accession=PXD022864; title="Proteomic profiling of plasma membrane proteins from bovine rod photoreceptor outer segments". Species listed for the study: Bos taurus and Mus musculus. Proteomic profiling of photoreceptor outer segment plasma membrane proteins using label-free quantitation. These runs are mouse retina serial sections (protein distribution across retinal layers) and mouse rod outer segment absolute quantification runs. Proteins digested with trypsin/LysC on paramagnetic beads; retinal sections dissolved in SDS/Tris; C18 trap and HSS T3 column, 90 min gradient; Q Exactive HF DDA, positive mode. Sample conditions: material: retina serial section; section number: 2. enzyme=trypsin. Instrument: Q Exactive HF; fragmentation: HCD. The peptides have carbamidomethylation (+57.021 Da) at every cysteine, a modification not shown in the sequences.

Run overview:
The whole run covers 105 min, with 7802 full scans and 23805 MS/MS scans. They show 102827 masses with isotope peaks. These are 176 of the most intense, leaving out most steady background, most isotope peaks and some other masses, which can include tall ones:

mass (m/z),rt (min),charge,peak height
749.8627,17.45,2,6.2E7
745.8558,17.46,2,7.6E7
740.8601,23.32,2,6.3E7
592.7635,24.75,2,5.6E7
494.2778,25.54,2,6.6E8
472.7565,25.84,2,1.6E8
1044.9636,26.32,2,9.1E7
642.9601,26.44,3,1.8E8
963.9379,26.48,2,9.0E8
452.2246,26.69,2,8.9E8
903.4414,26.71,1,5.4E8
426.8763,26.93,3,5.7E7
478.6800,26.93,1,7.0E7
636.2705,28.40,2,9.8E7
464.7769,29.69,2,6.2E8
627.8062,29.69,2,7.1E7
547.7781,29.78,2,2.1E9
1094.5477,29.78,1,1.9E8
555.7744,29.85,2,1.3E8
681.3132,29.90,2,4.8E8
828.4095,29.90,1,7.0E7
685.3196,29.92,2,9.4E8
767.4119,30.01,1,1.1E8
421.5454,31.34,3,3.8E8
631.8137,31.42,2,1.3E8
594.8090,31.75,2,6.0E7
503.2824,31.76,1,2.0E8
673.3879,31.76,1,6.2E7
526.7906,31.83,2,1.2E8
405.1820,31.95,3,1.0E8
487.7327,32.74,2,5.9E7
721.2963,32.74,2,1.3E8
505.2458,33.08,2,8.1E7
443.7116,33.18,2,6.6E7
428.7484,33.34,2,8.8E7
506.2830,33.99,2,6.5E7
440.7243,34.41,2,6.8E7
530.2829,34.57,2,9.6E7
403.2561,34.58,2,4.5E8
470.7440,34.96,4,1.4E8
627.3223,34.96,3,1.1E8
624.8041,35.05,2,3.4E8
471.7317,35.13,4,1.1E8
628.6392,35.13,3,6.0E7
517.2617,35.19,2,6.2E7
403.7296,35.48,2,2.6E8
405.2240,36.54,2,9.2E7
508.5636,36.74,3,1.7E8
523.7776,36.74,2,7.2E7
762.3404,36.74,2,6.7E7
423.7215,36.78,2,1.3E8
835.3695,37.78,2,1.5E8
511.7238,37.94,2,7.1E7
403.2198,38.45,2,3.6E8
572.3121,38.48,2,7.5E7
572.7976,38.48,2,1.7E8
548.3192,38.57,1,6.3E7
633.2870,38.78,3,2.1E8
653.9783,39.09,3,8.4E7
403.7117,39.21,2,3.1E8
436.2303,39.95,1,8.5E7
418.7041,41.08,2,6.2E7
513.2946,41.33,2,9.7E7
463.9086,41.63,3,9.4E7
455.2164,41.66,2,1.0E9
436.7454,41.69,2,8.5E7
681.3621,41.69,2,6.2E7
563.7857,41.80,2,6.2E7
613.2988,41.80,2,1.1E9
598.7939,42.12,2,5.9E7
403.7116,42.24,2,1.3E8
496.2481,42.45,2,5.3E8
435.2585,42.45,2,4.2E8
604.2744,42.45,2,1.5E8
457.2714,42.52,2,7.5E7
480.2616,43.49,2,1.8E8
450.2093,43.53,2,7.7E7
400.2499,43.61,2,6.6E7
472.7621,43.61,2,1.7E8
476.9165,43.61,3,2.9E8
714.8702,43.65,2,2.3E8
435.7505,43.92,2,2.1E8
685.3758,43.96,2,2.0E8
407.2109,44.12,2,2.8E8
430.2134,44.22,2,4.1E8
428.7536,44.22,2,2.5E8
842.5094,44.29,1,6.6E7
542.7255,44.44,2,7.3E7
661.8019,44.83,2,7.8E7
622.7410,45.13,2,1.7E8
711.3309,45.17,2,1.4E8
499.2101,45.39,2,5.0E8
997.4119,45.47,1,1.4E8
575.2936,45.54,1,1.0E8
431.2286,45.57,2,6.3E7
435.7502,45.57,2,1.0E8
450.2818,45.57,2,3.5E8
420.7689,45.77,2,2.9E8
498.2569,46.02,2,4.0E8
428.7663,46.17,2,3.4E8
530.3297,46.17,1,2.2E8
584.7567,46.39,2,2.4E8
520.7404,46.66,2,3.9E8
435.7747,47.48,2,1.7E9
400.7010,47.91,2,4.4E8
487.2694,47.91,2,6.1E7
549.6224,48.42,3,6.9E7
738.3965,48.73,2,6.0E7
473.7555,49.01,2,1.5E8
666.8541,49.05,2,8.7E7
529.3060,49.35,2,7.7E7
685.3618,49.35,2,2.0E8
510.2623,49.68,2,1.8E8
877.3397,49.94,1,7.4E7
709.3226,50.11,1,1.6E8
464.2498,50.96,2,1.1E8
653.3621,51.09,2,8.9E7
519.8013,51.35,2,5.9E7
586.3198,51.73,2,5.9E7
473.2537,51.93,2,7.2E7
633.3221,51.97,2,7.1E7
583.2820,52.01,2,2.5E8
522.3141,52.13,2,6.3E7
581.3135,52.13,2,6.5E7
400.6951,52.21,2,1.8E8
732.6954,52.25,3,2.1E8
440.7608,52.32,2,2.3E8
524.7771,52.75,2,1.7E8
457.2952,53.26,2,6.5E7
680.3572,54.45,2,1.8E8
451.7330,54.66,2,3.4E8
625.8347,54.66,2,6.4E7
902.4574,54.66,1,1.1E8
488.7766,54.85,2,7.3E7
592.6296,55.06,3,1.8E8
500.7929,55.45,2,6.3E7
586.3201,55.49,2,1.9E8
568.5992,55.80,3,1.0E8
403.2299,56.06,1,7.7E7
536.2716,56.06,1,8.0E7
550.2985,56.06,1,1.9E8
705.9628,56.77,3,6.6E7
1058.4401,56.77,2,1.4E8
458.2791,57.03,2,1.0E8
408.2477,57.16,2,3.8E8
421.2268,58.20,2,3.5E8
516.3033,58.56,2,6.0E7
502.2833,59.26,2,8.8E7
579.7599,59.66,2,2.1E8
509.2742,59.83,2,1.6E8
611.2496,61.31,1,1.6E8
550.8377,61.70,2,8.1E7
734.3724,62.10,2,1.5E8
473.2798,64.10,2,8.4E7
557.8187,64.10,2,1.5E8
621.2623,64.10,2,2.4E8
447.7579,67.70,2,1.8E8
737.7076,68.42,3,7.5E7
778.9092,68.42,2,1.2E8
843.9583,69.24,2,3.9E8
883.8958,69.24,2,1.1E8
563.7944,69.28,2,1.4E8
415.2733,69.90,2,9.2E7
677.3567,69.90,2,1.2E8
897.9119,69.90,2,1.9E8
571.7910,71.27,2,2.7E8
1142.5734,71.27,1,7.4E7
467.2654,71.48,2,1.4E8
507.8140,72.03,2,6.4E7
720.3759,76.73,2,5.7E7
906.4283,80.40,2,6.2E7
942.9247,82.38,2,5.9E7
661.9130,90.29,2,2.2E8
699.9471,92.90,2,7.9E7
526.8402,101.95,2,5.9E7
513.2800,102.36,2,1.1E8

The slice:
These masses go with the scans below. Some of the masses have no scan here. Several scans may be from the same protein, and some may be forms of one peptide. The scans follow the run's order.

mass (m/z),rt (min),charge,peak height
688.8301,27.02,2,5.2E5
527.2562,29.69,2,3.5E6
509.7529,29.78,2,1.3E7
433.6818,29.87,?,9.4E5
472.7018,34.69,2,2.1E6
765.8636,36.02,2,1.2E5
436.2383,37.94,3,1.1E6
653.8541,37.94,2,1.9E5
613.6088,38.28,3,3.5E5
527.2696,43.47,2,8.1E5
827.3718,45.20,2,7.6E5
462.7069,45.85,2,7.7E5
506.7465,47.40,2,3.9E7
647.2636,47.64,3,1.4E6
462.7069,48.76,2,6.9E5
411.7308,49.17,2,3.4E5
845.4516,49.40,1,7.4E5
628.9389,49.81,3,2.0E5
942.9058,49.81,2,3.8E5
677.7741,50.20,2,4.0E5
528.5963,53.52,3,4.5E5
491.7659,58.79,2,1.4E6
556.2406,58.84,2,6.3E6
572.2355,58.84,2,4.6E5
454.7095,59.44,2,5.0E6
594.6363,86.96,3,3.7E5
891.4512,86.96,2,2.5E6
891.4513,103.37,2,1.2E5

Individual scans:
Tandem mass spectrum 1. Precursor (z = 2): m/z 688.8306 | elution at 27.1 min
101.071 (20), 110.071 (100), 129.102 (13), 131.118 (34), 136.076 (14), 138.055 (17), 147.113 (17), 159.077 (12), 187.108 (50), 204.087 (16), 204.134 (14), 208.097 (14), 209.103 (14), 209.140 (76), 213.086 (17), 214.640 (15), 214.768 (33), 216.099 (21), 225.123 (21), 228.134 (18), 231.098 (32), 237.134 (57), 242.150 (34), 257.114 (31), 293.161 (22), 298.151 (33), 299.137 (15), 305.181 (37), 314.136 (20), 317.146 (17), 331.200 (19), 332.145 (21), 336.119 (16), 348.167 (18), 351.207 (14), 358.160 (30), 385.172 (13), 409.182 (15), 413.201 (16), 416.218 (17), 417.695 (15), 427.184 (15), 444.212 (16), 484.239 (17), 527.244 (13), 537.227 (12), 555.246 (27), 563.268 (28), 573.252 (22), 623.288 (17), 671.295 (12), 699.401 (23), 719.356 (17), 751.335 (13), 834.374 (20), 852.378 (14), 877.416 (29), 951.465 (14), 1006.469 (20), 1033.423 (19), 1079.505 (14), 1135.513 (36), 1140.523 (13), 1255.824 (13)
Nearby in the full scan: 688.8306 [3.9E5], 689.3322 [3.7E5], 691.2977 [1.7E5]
Fragment assignments: 147.113 = y1 +K | 204.134 = y2 +G | 305.181 = y3 +T | 563.268 = y5 +EE | 719.356 = y7 +GV | 877.416 = y9 +GT | 1006.469 = y10 +E | 1135.513 = y11 +E | 242.150 = b2 +IQ | 129.102 = y1-H2O | 187.108 = y2-NH3 | 416.218 = y4-H2O | 623.288 = y12-H2O++ | 225.123 = b2-NH3 | 216.099 = internal GTG | 358.160 = internal VEE | 101.071 = imm Q
Peptide: IQEEGTGVEETGK (near certain, 99%)
Source protein: Alpha-2-macroglobulin-P (A2m, Q6GQT1)

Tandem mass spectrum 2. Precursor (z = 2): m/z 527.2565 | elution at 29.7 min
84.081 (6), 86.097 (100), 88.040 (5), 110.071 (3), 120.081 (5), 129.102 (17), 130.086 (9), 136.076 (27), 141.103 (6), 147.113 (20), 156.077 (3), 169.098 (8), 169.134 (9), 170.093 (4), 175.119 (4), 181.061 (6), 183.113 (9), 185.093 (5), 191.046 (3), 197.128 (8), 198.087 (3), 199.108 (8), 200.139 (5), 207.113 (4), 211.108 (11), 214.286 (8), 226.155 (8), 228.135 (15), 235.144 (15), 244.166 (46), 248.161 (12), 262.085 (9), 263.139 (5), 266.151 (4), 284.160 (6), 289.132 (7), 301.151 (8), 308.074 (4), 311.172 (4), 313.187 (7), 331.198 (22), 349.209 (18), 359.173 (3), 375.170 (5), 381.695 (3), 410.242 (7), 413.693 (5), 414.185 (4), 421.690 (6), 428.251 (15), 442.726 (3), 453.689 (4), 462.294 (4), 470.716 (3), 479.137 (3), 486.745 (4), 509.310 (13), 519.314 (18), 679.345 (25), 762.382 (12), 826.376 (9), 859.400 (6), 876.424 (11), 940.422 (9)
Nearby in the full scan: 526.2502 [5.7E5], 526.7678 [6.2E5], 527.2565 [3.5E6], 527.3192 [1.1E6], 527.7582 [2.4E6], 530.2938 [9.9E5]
Fragment assignments: 147.113 = y1 +K | 248.161 = y2 +T | 349.209 = y3 +T | 462.294 = y4 +L | 519.314 = y5 +G | 679.345 = y6 +C | 826.376 = y7 +M[+15.9949] | 413.693 = y7++ | 940.422 = y8 +N | 470.716 = y8++ | 228.135 = b2 +IN | 375.170 = b3 +M[+15.9949] | 129.102 = y1-H2O | 130.086 = y1-NH3 | 331.198 = y3-H2O | 762.382 = y7-CH4SO | 381.695 = y7-CH4SO++ | 876.424 = y8-CH4SO | 211.108 = b2-NH3 | 311.172 = b3-CH4SO | 200.139 = a2 | 262.085 = internal NM[+15.9949] | 308.074 = internal M[+15.9949]C | 479.137 = internal NM[+15.9949]CG | 84.081 = imm K-NH3 | 86.097 = imm L/I
Peptide: INM[+15.9949]CGLTTK (near certain, 99%)
Source protein: Aspartate aminotransferase, cytoplasmic (Got1, P05201)

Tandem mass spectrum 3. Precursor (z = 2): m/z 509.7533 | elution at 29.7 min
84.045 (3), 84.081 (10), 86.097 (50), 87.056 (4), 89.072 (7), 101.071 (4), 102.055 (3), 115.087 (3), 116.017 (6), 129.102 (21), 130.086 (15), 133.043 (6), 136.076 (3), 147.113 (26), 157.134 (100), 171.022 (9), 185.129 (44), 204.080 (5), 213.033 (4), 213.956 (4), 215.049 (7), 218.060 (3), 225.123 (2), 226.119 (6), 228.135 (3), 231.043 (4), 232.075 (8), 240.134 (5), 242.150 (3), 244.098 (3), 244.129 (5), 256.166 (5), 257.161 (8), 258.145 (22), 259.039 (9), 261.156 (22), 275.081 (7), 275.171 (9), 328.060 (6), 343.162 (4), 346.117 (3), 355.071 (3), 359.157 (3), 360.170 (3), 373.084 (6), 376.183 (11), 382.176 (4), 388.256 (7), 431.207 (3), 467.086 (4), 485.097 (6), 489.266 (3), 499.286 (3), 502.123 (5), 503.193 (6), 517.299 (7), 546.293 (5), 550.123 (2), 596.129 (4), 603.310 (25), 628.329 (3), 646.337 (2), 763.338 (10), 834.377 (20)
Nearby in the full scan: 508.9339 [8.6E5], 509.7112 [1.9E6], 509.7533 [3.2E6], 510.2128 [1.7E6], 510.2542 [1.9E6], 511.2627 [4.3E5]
Fragment assignments: 147.113 = y1 +K | 261.156 = y2 +N | 376.183 = y3 +D | 489.266 = y4 +L | 546.293 = y5 +G | 603.310 = y6 +G | 763.338 = y7 +C | 382.176 = y7++ | 834.377 = y8 +A | 185.129 = b2 +AI | 256.166 = b3 +A | 129.102 = y1-H2O | 130.086 = y1-NH3 | 244.129 = y2-NH3 | 359.157 = y3-NH3 | 157.134 = a2 | 204.080 = internal AC-CO | 218.060 = internal CG | 228.135 = internal GGL | 232.075 = internal AC | 275.081 = internal CGG | 343.162 = internal LDN | 346.117 = internal ACGG | 84.081 = imm K-NH3 | 86.097 = imm L/I | 87.056 = imm N | 133.043 = imm C(cam)
Peptide: AIACGGLDNK (near certain, 99%)
Source protein: Guanine nucleotide-binding protein subunit beta-5 (Gnb5, P62881)

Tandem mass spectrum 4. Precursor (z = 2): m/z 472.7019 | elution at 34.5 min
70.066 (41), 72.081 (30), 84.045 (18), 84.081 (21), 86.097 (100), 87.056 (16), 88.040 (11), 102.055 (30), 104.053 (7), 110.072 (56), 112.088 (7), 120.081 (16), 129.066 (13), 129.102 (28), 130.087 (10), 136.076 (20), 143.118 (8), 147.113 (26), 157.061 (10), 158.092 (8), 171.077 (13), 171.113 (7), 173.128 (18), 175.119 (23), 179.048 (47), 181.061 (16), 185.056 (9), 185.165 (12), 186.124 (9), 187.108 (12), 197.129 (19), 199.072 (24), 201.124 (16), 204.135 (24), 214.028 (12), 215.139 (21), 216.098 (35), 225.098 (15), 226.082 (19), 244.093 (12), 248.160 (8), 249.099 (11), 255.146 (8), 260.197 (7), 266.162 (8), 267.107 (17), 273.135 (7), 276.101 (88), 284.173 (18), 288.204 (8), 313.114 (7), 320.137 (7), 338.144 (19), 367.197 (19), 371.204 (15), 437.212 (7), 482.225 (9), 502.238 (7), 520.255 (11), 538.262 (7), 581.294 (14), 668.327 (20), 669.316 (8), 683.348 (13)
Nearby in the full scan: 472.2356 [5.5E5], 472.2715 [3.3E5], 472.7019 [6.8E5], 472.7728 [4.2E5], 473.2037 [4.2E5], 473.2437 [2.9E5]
Fragment assignments: 179.048 = y1 +C | 276.101 = y2 +P | 267.107 = b2 +EH | 338.144 = b3 +A | 437.212 = b4 +V | 538.262 = b5 +T | 669.316 = b6 +M | 249.099 = b2-H2O | 320.137 = b3-H2O | 520.255 = b5-H2O | 102.055 = a1 | 70.066 = imm P | 72.081 = imm V | 84.045 = imm E-H2O | 104.053 = imm M | 110.072 = imm H
Peptide: EHAVTMPC (near certain, 98%)
Source protein: Guanine nucleotide-binding protein subunit beta-5 (Gnb5, P62881)

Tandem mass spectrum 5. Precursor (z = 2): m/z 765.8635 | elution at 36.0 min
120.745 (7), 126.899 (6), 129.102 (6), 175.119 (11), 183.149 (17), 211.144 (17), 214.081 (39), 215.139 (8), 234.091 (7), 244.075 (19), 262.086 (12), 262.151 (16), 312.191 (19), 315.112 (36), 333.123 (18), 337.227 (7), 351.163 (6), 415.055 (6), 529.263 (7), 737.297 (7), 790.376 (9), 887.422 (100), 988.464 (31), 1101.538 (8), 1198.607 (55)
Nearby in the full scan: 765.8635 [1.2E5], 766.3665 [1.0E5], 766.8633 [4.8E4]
Fragment assignments: 175.119 = y1 +R | 790.376 = y7 | 887.422 = y8 +P | 988.464 = y9 +T | 1101.538 = y10 +L | 1198.607 = y11 +P | 262.086 = b2 +CT | 333.123 = b3 +A | 244.075 = b2-H2O | 315.112 = b3-H2O | 234.091 = a2 | 183.149 = internal PL-CO | 211.144 = internal PL | 215.139 = internal LT | 312.191 = internal PLT
Peptide: CTAPLTPSSSPEQR (near certain, 99%)
Source protein: Serine/threonine-protein phosphatase 6 regulatory subunit 3 (Ppp6r3, Q922D4)

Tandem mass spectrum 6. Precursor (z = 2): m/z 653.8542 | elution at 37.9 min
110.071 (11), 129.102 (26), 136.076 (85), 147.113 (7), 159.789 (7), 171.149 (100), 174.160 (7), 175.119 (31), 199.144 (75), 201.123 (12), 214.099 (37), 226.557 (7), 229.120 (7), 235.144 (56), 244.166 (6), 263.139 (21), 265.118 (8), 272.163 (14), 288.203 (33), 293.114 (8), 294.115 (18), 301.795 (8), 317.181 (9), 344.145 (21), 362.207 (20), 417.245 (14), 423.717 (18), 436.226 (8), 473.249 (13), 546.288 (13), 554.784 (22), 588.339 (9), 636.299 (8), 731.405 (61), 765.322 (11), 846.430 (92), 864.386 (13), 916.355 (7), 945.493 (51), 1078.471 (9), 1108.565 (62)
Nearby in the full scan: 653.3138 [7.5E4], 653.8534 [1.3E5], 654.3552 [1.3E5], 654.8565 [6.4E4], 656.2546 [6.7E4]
Fragment assignments: 175.119 = y1 +R | 288.203 = y2 +I | 417.245 = y3 +E | 546.288 = y4 +E | 731.405 = y6 +GK | 846.430 = y7 +D | 423.717 = y7++ | 945.493 = y8 +V | 473.249 = y8++ | 1108.565 = y9 +Y | 554.784 = y9++ | 199.144 = b2 +VV | 362.207 = b3 +Y | 171.149 = a2 | 235.144 = internal VY-CO | 263.139 = internal VY | 136.076 = imm Y
Peptide: VVYVDGKEEIR (near certain, 99%)
Source protein: Fas apoptotic inhibitory molecule 1 (Faim, Q9WUD8)

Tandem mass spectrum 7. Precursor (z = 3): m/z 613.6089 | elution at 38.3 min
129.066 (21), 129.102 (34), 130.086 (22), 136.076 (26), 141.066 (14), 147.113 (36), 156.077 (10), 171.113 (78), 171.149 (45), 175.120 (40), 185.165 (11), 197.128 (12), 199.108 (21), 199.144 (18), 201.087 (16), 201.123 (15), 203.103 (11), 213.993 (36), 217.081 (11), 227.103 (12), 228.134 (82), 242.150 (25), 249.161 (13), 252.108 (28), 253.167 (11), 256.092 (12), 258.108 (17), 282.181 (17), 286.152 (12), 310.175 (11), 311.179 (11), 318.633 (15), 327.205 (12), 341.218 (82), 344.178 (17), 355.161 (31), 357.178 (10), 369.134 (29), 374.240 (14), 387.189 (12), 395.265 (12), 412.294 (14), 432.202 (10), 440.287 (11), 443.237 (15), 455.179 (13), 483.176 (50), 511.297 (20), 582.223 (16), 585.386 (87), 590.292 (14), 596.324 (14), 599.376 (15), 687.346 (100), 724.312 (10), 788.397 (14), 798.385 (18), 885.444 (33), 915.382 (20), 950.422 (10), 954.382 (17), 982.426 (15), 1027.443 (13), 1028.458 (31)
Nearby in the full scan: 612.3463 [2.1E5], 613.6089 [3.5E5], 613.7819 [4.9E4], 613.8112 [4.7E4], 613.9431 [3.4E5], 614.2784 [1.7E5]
Fragment assignments: 147.113 = y1 +K | 590.292 = y4 +EQW | 687.346 = y5 +P | 344.178 = y5++ | 788.397 = y6 +T | 885.444 = y7 +P | 369.134 = b3 +CAH | 483.176 = b4 +N | 954.382 = b9 | 129.102 = y1-H2O | 130.086 = y1-NH3 | 443.237 = y3-H2O | 455.179 = a4 | 355.161 = internal PEQ | 357.178 = internal PTGT
Peptide: CAHNPTGTDPTPEQWK (very likely, 90%)
Source protein: Aspartate aminotransferase, cytoplasmic (Got1, P05201)

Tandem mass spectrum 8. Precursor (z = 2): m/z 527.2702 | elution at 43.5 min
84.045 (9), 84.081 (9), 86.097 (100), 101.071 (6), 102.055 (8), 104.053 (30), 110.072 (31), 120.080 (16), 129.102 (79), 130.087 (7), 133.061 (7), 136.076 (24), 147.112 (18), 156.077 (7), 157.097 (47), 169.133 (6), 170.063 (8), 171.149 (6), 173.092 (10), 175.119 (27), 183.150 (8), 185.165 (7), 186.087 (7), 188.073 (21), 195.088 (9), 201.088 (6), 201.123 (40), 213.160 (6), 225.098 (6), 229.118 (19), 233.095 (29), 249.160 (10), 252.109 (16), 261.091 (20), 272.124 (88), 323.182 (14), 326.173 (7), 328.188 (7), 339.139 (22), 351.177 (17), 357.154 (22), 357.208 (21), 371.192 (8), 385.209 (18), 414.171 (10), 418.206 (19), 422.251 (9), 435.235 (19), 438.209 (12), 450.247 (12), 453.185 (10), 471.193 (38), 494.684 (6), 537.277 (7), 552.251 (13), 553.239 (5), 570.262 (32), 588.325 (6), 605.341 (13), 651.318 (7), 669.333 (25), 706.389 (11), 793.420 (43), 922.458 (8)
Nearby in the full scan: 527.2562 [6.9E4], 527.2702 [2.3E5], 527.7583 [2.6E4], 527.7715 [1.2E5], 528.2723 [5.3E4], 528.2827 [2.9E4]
Fragment assignments: 133.061 = y1 +N | 357.154 = y3 +HS | 414.171 = y4 +G | 471.193 = y5 +G | 570.262 = y6 +V | 669.333 = y7 +V | 157.097 = b2 +GV | 272.124 = b3 +D | 385.209 = b4 +I | 339.139 = y3-H2O | 453.185 = y5-H2O | 552.251 = y6-H2O | 553.239 = y6-NH3 | 651.318 = y7-H2O | 129.102 = a2 | 185.165 = internal IV-CO | 195.088 = internal GH | 201.123 = internal DI-CO | 213.160 = internal IV | 225.098 = internal HS | 229.118 = internal DI | 252.109 = internal GGH | 328.188 = internal VDI | 351.177 = internal VGGH | 86.097 = imm L/I | 110.072 = imm H
Peptide: GVDIVVGGHSN (near certain, 99%)
Source protein: 5'-nucleotidase (Nt5e, Q61503)

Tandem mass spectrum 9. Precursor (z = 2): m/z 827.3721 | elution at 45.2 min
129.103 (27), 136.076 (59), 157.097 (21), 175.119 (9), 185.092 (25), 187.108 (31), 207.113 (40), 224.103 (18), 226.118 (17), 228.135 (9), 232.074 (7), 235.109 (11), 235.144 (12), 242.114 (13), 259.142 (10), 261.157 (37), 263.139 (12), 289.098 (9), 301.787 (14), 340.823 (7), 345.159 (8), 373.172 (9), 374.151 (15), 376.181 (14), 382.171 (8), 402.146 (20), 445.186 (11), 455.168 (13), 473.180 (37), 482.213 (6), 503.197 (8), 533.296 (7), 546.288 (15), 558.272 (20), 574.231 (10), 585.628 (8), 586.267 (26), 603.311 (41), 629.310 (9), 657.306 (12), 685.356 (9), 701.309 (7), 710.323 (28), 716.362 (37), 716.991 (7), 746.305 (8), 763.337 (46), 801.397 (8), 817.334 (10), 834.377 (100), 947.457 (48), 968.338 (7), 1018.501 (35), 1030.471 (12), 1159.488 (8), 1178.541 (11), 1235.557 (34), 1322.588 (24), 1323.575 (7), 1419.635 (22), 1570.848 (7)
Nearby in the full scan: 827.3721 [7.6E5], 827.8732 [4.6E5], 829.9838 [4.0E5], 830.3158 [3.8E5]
Compared with scan 3, this peptide measures about 635.24 Da heavier. The peaks in common include that scan's y2, y3, y5, y6, y7 and y8.
Fragment assignments: 261.157 = y2 +NK | 376.181 = y3 +D | 546.288 = y5 +GL | 603.311 = y6 +G | 763.337 = y7 +C | 834.377 = y8 +A | 947.457 = y9 +I | 1018.501 = y10 +A | 1178.541 = y11 +C | 1235.557 = y12 +G | 1322.588 = y13 +S | 1419.635 = y14 +P | 710.323 = y14++ | 235.109 = b2 +YA | 129.103 = y1-H2O | 746.305 = y7-NH3 | 701.309 = y14-H2O++ | 207.113 = a2 | 157.097 = internal PS-CO | 185.092 = internal PS | 224.103 = internal PSG-H2O | 228.135 = internal GGL | 232.074 = internal CA | 242.114 = internal PSG | 289.098 = internal GCA | 345.159 = internal CAI | 402.146 = internal PSGC | 473.180 = internal PSGCA | 586.267 = internal PSGCAI | 136.076 = imm Y
Peptide: YAPSGCAIACGGLDNK (near certain, 99%)
Source protein: Guanine nucleotide-binding protein subunit beta-5 (Gnb5, P62881)

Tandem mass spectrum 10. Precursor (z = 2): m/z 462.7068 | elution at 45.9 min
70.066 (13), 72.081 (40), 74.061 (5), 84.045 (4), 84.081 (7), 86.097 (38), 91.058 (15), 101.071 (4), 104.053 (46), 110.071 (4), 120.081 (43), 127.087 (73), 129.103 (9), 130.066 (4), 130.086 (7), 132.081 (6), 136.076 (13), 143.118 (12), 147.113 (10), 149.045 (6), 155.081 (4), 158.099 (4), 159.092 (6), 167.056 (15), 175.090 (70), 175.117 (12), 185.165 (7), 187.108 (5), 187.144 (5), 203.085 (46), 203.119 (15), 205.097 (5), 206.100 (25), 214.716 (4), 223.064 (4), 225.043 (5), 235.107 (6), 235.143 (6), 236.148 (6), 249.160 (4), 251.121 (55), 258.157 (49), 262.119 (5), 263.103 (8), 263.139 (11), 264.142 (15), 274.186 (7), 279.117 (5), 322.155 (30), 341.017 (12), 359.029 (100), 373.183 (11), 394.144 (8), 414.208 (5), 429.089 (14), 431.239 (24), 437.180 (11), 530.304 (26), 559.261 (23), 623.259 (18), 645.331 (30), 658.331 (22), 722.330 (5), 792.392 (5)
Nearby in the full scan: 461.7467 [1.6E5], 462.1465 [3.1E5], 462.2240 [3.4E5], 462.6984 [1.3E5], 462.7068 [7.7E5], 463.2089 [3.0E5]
Fragment assignments: 175.117 = y1 +R | 322.155 = y2 +M[+15.9949] | 437.180 = y3 +D | 623.259 = y4 +W | 722.330 = y5 +V | 203.085 = b2 +AM | 258.157 = y2-CH4SO | 373.183 = y3-CH4SO | 559.261 = y4-CH4SO | 658.331 = y5-CH4SO | 175.090 = a2 | 72.081 = imm V | 104.053 = imm M | 159.092 = imm W
Peptide: AMVWDM[+15.9949]R (near certain, 99%)
Source protein: Guanine nucleotide-binding protein subunit beta-5 (Gnb5, P62881)

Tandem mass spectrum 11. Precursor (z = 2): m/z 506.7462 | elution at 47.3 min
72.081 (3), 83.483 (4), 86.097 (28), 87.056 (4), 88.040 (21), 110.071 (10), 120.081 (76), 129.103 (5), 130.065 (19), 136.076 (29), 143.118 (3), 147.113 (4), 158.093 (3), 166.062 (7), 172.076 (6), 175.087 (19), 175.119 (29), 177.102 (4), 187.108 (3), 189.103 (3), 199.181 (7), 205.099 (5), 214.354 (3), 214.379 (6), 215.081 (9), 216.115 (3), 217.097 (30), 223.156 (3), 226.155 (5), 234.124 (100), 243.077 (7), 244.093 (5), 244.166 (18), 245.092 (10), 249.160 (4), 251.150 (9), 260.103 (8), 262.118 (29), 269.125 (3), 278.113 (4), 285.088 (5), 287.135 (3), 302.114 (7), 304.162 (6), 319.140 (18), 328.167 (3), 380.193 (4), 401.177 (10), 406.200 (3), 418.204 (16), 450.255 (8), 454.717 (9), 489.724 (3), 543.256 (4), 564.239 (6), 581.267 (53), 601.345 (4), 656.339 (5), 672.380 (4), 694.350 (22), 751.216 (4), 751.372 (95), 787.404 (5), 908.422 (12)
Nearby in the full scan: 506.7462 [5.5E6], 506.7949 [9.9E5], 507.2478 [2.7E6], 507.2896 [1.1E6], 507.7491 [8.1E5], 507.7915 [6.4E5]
Fragment assignments: 175.119 = y1 +R | 304.162 = y2 +E | 418.204 = y3 +N | 581.267 = y4 +Y | 694.350 = y5 +L | 751.372 = y6 +G | 262.118 = b2 +NF | 319.140 = b3 +G | 158.093 = y1-NH3 | 287.135 = y2-NH3 | 401.177 = y3-NH3 | 564.239 = y4-NH3 | 245.092 = b2-NH3 | 302.114 = b3-NH3 | 87.056 = a1 | 234.124 = a2 | 177.102 = internal FG-CO | 205.099 = internal FG | 244.093 = internal NE | 278.113 = internal YN | 86.097 = imm L/I | 120.081 = imm F | 136.076 = imm Y
Peptide: NFGLYNER (near certain, 99%)
Source protein: Aspartate aminotransferase, cytoplasmic (Got1, P05201)

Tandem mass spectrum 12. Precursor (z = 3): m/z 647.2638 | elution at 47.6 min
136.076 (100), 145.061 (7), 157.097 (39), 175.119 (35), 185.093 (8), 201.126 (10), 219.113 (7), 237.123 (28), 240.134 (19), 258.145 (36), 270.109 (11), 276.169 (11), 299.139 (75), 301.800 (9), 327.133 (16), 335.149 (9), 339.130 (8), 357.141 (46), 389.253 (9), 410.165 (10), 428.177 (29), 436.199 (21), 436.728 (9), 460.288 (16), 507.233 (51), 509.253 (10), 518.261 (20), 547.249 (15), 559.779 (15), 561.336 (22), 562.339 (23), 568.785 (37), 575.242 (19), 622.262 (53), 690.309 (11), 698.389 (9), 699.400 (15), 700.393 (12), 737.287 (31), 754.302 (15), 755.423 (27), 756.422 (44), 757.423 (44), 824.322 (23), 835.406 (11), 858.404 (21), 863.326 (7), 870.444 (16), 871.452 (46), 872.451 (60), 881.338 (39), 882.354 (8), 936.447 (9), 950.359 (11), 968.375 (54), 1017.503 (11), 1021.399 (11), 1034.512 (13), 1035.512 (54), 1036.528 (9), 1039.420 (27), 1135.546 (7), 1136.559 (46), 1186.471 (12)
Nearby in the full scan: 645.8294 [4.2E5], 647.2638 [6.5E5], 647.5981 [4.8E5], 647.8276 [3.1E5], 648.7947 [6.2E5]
Fragment assignments: 175.119 = y1 +R | 335.149 = y2 +C | 436.199 = y3 +T | 507.233 = y4 +A | 622.262 = y5 +D | 737.287 = y6 +D | 824.322 = y7 +S | 881.338 = y8 +G | 968.375 = y9 +S | 1039.420 = y10 +A | 1186.471 = y11 +F | 327.133 = b2 +YY | 754.302 = b7 | 863.326 = y8-H2O | 950.359 = y9-H2O | 1021.399 = y10-H2O | 299.139 = a2 | 357.141 = internal PSGD | 428.177 = internal PSGDA | 575.242 = internal PSGDAF | 136.076 = imm Y
Peptide: YYPSGDAFASGSDDATCR (near certain, 99%)
Source protein: Guanine nucleotide-binding protein subunit beta-5 (Gnb5, P62881)

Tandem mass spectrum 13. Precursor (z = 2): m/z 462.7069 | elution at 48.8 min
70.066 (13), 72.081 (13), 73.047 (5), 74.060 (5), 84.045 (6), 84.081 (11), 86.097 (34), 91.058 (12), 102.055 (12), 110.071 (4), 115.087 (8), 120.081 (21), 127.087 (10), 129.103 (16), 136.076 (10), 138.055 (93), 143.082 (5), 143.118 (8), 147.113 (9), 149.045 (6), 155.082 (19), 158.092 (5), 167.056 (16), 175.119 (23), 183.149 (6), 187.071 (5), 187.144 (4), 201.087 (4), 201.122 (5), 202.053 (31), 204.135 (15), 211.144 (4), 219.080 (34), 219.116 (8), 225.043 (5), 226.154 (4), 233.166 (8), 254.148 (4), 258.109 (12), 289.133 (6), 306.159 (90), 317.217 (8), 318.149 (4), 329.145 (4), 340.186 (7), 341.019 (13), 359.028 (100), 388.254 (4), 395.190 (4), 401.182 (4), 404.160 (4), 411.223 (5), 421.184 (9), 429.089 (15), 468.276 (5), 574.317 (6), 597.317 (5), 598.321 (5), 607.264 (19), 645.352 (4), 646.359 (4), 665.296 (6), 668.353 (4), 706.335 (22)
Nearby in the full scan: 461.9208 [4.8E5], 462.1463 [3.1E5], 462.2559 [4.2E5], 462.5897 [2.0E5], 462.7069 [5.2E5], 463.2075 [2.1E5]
Fragment assignments: 175.119 = y1 +R | 306.159 = y2 +M | 421.184 = y3 +D | 607.264 = y4 +W | 706.335 = y5 +V | 219.080 = b2 +AM[+15.9949] | 318.149 = b3 +V | 158.092 = y1-NH3 | 289.133 = y2-NH3 | 404.160 = y3-NH3 | 155.082 = b2-CH4SO | 254.148 = b3-CH4SO | 401.182 = internal VWD | 72.081 = imm V
Peptide: AM[+15.9949]VWDMR (near certain, 99%)
Source protein: Guanine nucleotide-binding protein subunit beta-5 (Gnb5, P62881)

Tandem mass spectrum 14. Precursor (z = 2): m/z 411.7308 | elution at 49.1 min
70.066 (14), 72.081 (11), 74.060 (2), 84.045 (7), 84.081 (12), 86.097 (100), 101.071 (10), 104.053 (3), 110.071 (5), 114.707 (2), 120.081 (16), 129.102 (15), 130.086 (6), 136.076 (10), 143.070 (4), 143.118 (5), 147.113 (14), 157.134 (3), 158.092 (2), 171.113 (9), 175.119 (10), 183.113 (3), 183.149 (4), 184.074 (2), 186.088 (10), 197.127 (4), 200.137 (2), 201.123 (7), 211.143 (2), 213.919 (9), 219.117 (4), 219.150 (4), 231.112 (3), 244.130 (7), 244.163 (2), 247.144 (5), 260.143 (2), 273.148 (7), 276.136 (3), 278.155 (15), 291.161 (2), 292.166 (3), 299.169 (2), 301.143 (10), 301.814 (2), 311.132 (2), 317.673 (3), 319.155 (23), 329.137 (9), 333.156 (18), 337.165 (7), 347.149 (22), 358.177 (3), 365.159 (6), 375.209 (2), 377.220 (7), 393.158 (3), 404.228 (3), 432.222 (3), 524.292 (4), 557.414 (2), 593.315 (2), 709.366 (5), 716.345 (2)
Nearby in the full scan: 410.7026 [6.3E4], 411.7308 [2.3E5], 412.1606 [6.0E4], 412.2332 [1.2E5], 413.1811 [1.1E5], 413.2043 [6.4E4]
Fragment assignments: 147.113 = y1 +K | 278.155 = y2 +M | 377.220 = y3 +V | 524.292 = y4 +F | 709.366 = y6 +GQ | 171.113 = b2 +LG | 299.169 = b3 +Q | 129.102 = y1-H2O | 130.086 = y1-NH3 | 260.143 = y2-H2O | 143.118 = a2 | 333.156 = internal GQF | 432.222 = internal GQFV | 72.081 = imm V | 84.045 = imm Q-NH3 | 84.081 = imm K-NH3 | 86.097 = imm L/I | 101.071 = imm Q | 104.053 = imm M | 120.081 = imm F
Peptide: LGQFVMK (near certain, 99%)
Source protein: Guanine nucleotide-binding protein subunit beta-5 (Gnb5, P62881)

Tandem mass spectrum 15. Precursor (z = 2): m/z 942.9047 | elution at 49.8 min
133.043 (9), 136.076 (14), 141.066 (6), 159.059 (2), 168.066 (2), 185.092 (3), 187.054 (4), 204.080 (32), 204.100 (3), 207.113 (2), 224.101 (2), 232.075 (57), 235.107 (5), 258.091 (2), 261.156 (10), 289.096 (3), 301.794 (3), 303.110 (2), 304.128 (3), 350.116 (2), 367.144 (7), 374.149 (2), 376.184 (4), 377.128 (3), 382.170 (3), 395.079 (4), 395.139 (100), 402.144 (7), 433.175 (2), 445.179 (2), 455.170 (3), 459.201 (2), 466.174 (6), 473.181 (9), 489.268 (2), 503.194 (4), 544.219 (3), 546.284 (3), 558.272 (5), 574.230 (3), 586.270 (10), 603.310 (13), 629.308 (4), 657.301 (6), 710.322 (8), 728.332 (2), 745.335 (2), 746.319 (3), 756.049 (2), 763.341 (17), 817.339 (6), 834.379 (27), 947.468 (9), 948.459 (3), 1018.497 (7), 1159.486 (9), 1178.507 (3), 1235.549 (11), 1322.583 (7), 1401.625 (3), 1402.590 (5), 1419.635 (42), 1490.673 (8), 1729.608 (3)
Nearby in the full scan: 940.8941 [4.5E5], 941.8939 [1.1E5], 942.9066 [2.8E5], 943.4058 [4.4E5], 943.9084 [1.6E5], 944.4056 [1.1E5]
Against scan 9, this peptide measures about 231.07 Da heavier. The peaks in common include scan 9's y7, y8, y9, y10, y12, y13, y14 and y14++. Shifted by that mass: that scan's b2 to 466.174 (b4 here).
Fragment assignments: 261.156 = y2 +NK | 376.184 = y3 +D | 489.268 = y4 +L | 546.284 = y5 +G | 603.310 = y6 +G | 763.341 = y7 +C | 834.379 = y8 +A | 947.468 = y9 +I | 1018.497 = y10 +A | 1235.549 = y12 +GC | 1322.583 = y13 +S | 1419.635 = y14 +P | 710.322 = y14++ | 1490.673 = y15 +A | 232.075 = b2 +CA | 395.139 = b3 +Y | 466.174 = b4 +A | 745.335 = y7-H2O | 746.319 = y7-NH3 | 1401.625 = y14-H2O | 377.128 = b3-H2O | 133.043 = a1 | 204.080 = a2 | 367.144 = a3 | 185.092 = internal PS | 207.113 = internal AY-CO | 235.107 = internal AY | 289.096 = internal GCA | 402.144 = internal PSGC | 473.181 = internal PSGCA | 136.076 = imm Y
Peptide: CAYAPSGCAIACGGLDNK (near certain, 99%)
Source protein: Guanine nucleotide-binding protein subunit beta-5 (Gnb5, P62881)

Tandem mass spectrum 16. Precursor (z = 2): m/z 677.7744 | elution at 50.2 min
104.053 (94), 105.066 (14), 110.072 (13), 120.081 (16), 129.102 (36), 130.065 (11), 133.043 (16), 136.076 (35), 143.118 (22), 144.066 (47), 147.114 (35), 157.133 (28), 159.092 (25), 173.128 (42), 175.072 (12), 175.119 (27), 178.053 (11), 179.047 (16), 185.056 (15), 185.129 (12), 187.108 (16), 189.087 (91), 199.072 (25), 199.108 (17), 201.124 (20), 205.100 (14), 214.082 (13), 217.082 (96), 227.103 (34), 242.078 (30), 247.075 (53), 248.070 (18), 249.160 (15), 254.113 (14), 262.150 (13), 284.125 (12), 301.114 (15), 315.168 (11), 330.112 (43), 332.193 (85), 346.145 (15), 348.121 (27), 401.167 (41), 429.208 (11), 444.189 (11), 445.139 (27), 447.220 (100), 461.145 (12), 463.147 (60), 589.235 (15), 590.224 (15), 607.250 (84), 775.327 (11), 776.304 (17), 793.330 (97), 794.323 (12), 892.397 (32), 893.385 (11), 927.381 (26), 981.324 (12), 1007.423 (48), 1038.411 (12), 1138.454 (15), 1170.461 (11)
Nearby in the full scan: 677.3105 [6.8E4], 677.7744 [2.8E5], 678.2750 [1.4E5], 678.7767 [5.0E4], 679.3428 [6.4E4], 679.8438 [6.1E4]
Fragment assignments: 147.114 = y1 +K | 332.193 = y3 +GQ | 447.220 = y4 +N[+0.9840] | 607.250 = y5 +C | 793.330 = y6 +W | 892.397 = y7 +V | 1007.423 = y8 +D | 1138.454 = y9 +M | 217.082 = b2 +DT | 348.121 = b3 +M | 463.147 = b4 +D | 129.102 = y1-H2O | 315.168 = y3-NH3 | 429.208 = y4-H2O | 590.224 = y5-NH3 | 776.304 = y6-NH3 | 199.072 = b2-H2O | 330.112 = b3-H2O | 445.139 = b4-H2O | 189.087 = a2 | 247.075 = internal MD | 301.114 = internal N[+0.9840]GQ | 346.145 = internal MDV | 461.145 = internal CN[+0.9840]GQ | 104.053 = imm M | 133.043 = imm C(cam) | 159.092 = imm W
Peptide: DTMDVWCN[+0.9840]GQK (near certain, 99%)
Source protein: Fas apoptotic inhibitory molecule 1 (Faim, Q9WUD8)

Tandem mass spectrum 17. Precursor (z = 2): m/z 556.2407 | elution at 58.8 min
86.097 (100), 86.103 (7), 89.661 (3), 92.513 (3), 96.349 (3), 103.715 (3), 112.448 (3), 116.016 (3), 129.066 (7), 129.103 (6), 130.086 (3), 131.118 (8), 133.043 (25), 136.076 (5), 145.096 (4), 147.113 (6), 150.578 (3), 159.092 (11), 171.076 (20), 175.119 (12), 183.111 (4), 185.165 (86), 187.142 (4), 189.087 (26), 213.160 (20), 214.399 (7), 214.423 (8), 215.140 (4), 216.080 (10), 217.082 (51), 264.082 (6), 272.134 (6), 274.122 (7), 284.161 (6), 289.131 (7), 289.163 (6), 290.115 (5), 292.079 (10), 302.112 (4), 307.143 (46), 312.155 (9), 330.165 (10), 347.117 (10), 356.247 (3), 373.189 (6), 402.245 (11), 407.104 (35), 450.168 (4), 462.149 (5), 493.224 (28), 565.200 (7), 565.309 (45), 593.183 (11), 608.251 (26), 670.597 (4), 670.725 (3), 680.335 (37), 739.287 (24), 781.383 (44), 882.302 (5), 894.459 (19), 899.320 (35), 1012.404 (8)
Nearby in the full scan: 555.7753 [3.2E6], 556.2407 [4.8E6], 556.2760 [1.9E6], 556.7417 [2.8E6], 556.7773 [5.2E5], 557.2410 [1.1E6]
Fragment assignments: 147.113 = y1 +K | 307.143 = y2 +C | 493.224 = y3 +W | 608.251 = y4 +D | 739.287 = y5 +M | 899.320 = y6 +C | 450.168 = y6++ | 1012.404 = y7 +L | 213.160 = b2 +VL | 373.189 = b3 +C | 129.103 = y1-H2O | 130.086 = y1-NH3 | 289.131 = y2-H2O | 290.115 = y2-NH3 | 882.302 = y6-NH3 | 185.165 = a2 | 264.082 = internal CM-CO | 274.122 = internal LC | 292.079 = internal CM | 302.112 = internal DW | 347.117 = internal WC | 407.104 = internal CMD | 593.183 = internal CMDW | 86.097 = imm L/I | 133.043 = imm C(cam) | 159.092 = imm W
Peptide: VLCMDWCK (near certain, 99%)
Source protein: Guanine nucleotide-binding protein subunit beta-5 (Gnb5, P62881)
Probably co-isolated: TDLTDYLNR, charge 2, m/z 555.78; its peaks: 175.119 = y1 | 217.082 = b2 | 289.163 = y2 | 330.165 = b3 | 402.245 = y3 | 565.309 = y4 | 680.335 = y5 | 781.383 = y6

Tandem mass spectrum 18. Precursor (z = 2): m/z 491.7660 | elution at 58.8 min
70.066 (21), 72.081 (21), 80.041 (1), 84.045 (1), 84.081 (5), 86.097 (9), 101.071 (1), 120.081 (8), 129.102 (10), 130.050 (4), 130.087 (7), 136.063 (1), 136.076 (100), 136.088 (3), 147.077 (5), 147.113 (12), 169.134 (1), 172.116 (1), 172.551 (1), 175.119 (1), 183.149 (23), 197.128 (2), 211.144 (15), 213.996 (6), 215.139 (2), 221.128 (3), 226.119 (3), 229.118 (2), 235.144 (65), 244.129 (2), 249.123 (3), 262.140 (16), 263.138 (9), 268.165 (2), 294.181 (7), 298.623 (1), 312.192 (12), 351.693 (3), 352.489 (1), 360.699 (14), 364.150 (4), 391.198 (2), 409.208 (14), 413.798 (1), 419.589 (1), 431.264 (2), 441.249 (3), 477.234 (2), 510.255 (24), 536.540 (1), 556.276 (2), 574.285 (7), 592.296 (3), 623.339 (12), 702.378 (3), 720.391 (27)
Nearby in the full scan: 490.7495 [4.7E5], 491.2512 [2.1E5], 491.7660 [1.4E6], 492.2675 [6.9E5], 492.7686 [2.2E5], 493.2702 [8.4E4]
Fragment assignments: 147.113 = y1 +K | 262.140 = y2 +D | 409.208 = y3 +F | 510.255 = y4 +T | 623.339 = y5 +L | 720.391 = y6 +P | 360.699 = y6++ | 263.138 = b2 +VY | 129.102 = y1-H2O | 130.087 = y1-NH3 | 244.129 = y2-H2O | 391.198 = y3-H2O | 702.378 = y6-H2O | 351.693 = y6-H2O++ | 235.144 = a2 | 183.149 = internal PL-CO | 197.128 = internal LT-H2O | 211.144 = internal PL | 215.139 = internal LT | 221.128 = internal TF-CO | 249.123 = internal TF | 294.181 = internal PLT-H2O | 312.192 = internal PLT | 364.150 = internal TFD | 477.234 = internal LTFD | 574.285 = internal PLTFD | 70.066 = imm P | 72.081 = imm V | 84.081 = imm K-NH3 | 86.097 = imm L/I | 120.081 = imm F | 136.076 = imm Y
Peptide: VYPLTFDK (near certain, 99%)
Source protein: Guanine nucleotide-binding protein subunit beta-5 (Gnb5, P62881)

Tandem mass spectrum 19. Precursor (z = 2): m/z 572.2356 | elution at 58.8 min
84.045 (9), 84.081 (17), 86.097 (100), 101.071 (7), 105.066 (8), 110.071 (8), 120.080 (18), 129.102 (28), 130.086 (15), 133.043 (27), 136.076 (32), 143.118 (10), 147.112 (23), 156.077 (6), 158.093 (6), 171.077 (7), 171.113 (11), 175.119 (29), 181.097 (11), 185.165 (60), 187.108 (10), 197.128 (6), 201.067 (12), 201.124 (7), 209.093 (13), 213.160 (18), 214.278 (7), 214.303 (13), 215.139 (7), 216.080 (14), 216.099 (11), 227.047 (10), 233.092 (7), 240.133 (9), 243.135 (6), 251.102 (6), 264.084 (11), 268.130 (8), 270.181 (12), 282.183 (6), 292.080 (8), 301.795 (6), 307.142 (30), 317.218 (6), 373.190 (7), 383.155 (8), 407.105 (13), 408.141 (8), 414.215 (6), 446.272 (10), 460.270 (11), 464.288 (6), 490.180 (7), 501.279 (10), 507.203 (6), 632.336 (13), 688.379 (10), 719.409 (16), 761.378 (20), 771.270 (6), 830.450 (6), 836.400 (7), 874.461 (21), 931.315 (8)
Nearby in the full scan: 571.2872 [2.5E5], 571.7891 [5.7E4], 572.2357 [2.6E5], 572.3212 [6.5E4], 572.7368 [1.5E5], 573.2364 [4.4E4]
Against scan 17, this peptide measures about 31.99 Da heavier. The peaks in common include that scan's b2, b3, y1 and y2. Shifted by that mass: scan 17's y5 to 771.270, y6 to 931.315.
Fragment assignments: 147.112 = y1 +K | 307.142 = y2 +C | 771.270 = y5 +MDW[+31.9898] | 931.315 = y6 +C | 213.160 = b2 +VL | 373.190 = b3 +C | 129.102 = y1-H2O | 130.086 = y1-NH3 | 507.203 = y3-H2O | 185.165 = a2 | 407.105 = internal CMD | 84.081 = imm K-NH3 | 86.097 = imm L/I | 133.043 = imm C(cam)
Peptide: VLCMDW[+31.9898]CK (likely, 70%); VLCM[+31.9898]DWCK (long shot, 20%)
Source protein: Guanine nucleotide-binding protein subunit beta-5 (Gnb5, P62881)

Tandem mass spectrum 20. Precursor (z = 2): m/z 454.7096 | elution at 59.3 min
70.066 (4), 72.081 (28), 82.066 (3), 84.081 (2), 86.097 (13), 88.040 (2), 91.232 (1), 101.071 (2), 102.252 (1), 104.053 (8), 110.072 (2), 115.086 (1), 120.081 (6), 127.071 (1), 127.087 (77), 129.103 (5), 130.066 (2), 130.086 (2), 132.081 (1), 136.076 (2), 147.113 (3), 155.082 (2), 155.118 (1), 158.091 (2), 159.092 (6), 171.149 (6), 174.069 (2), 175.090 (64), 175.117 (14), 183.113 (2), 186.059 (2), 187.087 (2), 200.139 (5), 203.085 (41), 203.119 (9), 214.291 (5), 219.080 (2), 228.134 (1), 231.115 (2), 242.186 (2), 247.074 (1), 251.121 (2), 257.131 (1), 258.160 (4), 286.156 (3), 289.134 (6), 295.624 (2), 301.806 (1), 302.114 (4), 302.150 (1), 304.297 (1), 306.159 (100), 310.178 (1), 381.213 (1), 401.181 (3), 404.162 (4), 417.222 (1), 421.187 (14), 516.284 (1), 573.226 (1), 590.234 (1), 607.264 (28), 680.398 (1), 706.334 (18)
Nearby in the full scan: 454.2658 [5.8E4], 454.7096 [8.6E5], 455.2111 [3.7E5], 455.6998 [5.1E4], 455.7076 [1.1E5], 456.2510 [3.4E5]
Compared with scan 10, the neutral mass is about 15.99 Da lighter. Recurring here: scan 10's b2 and y1. Moved by the same mass: that scan's y2 to 306.159, y3 to 421.187, y4 to 607.264, y5 to 706.334.
Fragment assignments: 175.117 = y1 +R | 306.159 = y2 +M | 421.187 = y3 +D | 607.264 = y4 +W | 706.334 = y5 +V | 203.085 = b2 +AM | 302.150 = b3 +V | 158.091 = y1-NH3 | 289.134 = y2-NH3 | 404.162 = y3-NH3 | 590.234 = y4-NH3 | 295.624 = y4-NH3++ | 175.090 = a2 | 219.080 = internal DM-CO | 231.115 = internal MV | 247.074 = internal DM | 258.160 = internal VW-CO | 286.156 = internal VW | 302.114 = internal WD | 401.181 = internal VWD | 72.081 = imm V | 88.040 = imm D | 104.053 = imm M | 159.092 = imm W
Peptide: AMVWDMR (near certain, 99%)
Source protein: Guanine nucleotide-binding protein subunit beta-5 (Gnb5, P62881)

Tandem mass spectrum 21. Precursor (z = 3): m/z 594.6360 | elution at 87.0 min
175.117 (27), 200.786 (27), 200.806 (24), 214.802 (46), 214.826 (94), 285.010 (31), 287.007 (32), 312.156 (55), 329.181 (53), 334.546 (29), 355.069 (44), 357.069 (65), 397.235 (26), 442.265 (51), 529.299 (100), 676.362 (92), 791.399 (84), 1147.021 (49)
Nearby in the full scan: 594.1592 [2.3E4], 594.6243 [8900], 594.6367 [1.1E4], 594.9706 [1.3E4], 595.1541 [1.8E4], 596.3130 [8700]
Fragment assignments: 329.181 = y3 +SGR[+10.0083] | 442.265 = y4 +L | 529.299 = y5 +S | 676.362 = y6 +F | 791.399 = y7 +D | 312.156 = b3-H2O
Peptide: ESIIFGASSVDFSLSGR[+10.0083] (very likely, 90%)
Source protein: Guanine nucleotide-binding protein subunit beta-5 (Gnb5, P62881)

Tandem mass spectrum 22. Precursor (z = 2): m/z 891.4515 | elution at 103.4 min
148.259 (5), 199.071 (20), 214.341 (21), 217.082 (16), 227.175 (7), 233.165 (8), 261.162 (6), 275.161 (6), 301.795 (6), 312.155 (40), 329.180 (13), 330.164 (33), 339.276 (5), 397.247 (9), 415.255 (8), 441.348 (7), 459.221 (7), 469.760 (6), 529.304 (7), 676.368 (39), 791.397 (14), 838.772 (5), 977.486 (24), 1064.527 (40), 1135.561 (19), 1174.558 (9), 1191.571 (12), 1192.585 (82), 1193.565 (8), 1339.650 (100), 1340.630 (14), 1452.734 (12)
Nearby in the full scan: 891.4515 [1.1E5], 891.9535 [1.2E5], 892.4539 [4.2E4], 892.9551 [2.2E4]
The same neutral mass as scan 21, at another charge, but 16 min later. Shared peaks include scan 21's y3, y5, y6 and y7.
Fragment assignments: 329.180 = y3 +SGR[+10.0083] | 529.304 = y5 +SL | 676.368 = y6 +F | 791.397 = y7 +D | 977.486 = y9 +SV | 1064.527 = y10 +S | 1135.561 = y11 +A | 1192.585 = y12 +G | 1339.650 = y13 +F | 1452.734 = y14 +I | 217.082 = b2 +ES | 330.164 = b3 +I | 1340.630 = b13 | 1174.558 = y12-H2O | 199.071 = b2-H2O | 312.155 = b3-H2O | 227.175 = internal II | 233.165 = internal IF-CO | 261.162 = internal IF
Peptide: ESIIFGASSVDFSLSGR[+10.0083] (near certain, 99%)
Source protein: Guanine nucleotide-binding protein subunit beta-5 (Gnb5, P62881)

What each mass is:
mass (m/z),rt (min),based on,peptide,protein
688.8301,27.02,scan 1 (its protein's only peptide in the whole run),IQEEGTGVEETGK,A2m (rests on one peptide)
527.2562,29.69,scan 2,INM[+15.9949]CGLTTK,Got1
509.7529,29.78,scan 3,AIACGGLDNK,Gnb5
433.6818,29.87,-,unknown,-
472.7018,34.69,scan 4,EHAVTMPC,Gnb5
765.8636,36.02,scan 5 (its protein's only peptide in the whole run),CTAPLTPSSSPEQR,Ppp6r3 (rests on one peptide)
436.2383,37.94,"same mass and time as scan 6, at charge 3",VVYVDGKEEIR,Faim
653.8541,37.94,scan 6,VVYVDGKEEIR,Faim
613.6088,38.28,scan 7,CAHNPTGTDPTPEQWK,Got1
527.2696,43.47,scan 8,GVDIVVGGHSN,Nt5e
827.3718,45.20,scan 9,YAPSGCAIACGGLDNK,Gnb5
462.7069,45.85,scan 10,AMVWDM[+15.9949]R,Gnb5
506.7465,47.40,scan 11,NFGLYNER,Got1
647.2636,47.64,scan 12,YYPSGDAFASGSDDATCR,Gnb5
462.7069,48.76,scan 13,AM[+15.9949]VWDMR,Gnb5
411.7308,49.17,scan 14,LGQFVMK,Gnb5
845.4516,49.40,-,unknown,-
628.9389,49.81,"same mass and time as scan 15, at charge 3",CAYAPSGCAIACGGLDNK,Gnb5
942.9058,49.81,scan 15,CAYAPSGCAIACGGLDNK,Gnb5
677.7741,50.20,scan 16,DTMDVWCN[+0.9840]GQK,Faim
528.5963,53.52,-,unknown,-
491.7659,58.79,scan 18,VYPLTFDK,Gnb5
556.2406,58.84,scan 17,VLCMDWCK,Gnb5
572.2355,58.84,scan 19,VLCMDW[+31.9898]CK (site uncertain),Gnb5
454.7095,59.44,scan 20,AMVWDMR,Gnb5
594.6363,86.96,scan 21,ESIIFGASSVDFSLSGR[+10.0083],Gnb5
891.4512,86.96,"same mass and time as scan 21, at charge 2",ESIIFGASSVDFSLSGR[+10.0083],Gnb5
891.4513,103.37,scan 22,ESIIFGASSVDFSLSGR[+10.0083],Gnb5

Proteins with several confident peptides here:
- Scans 2, 7 and 11: 3 peptides of Aspartate aminotransferase, cytoplasmic (Got1, P05201). These scans cover residues 192-207, 260-267 and 388-396 of its 413 residues.
- Scans 3, 4, 9, 10, 12, 13, 14, 15, 17, 18, 19, 20, 21 and 22: 10 peptides of Guanine nucleotide-binding protein subunit beta-5 (Gnb5, P62881). These scans cover residues 90-96, 108-115, 140-147, 153-170, 173-180, 263-269, 289-306 and 322-338 of its 395 residues.
- Scans 6 and 16: 2 peptides of Fas apoptotic inhibitory molecule 1 (Faim, Q9WUD8). These scans cover residues 31-41 and 116-126 of its 179 residues.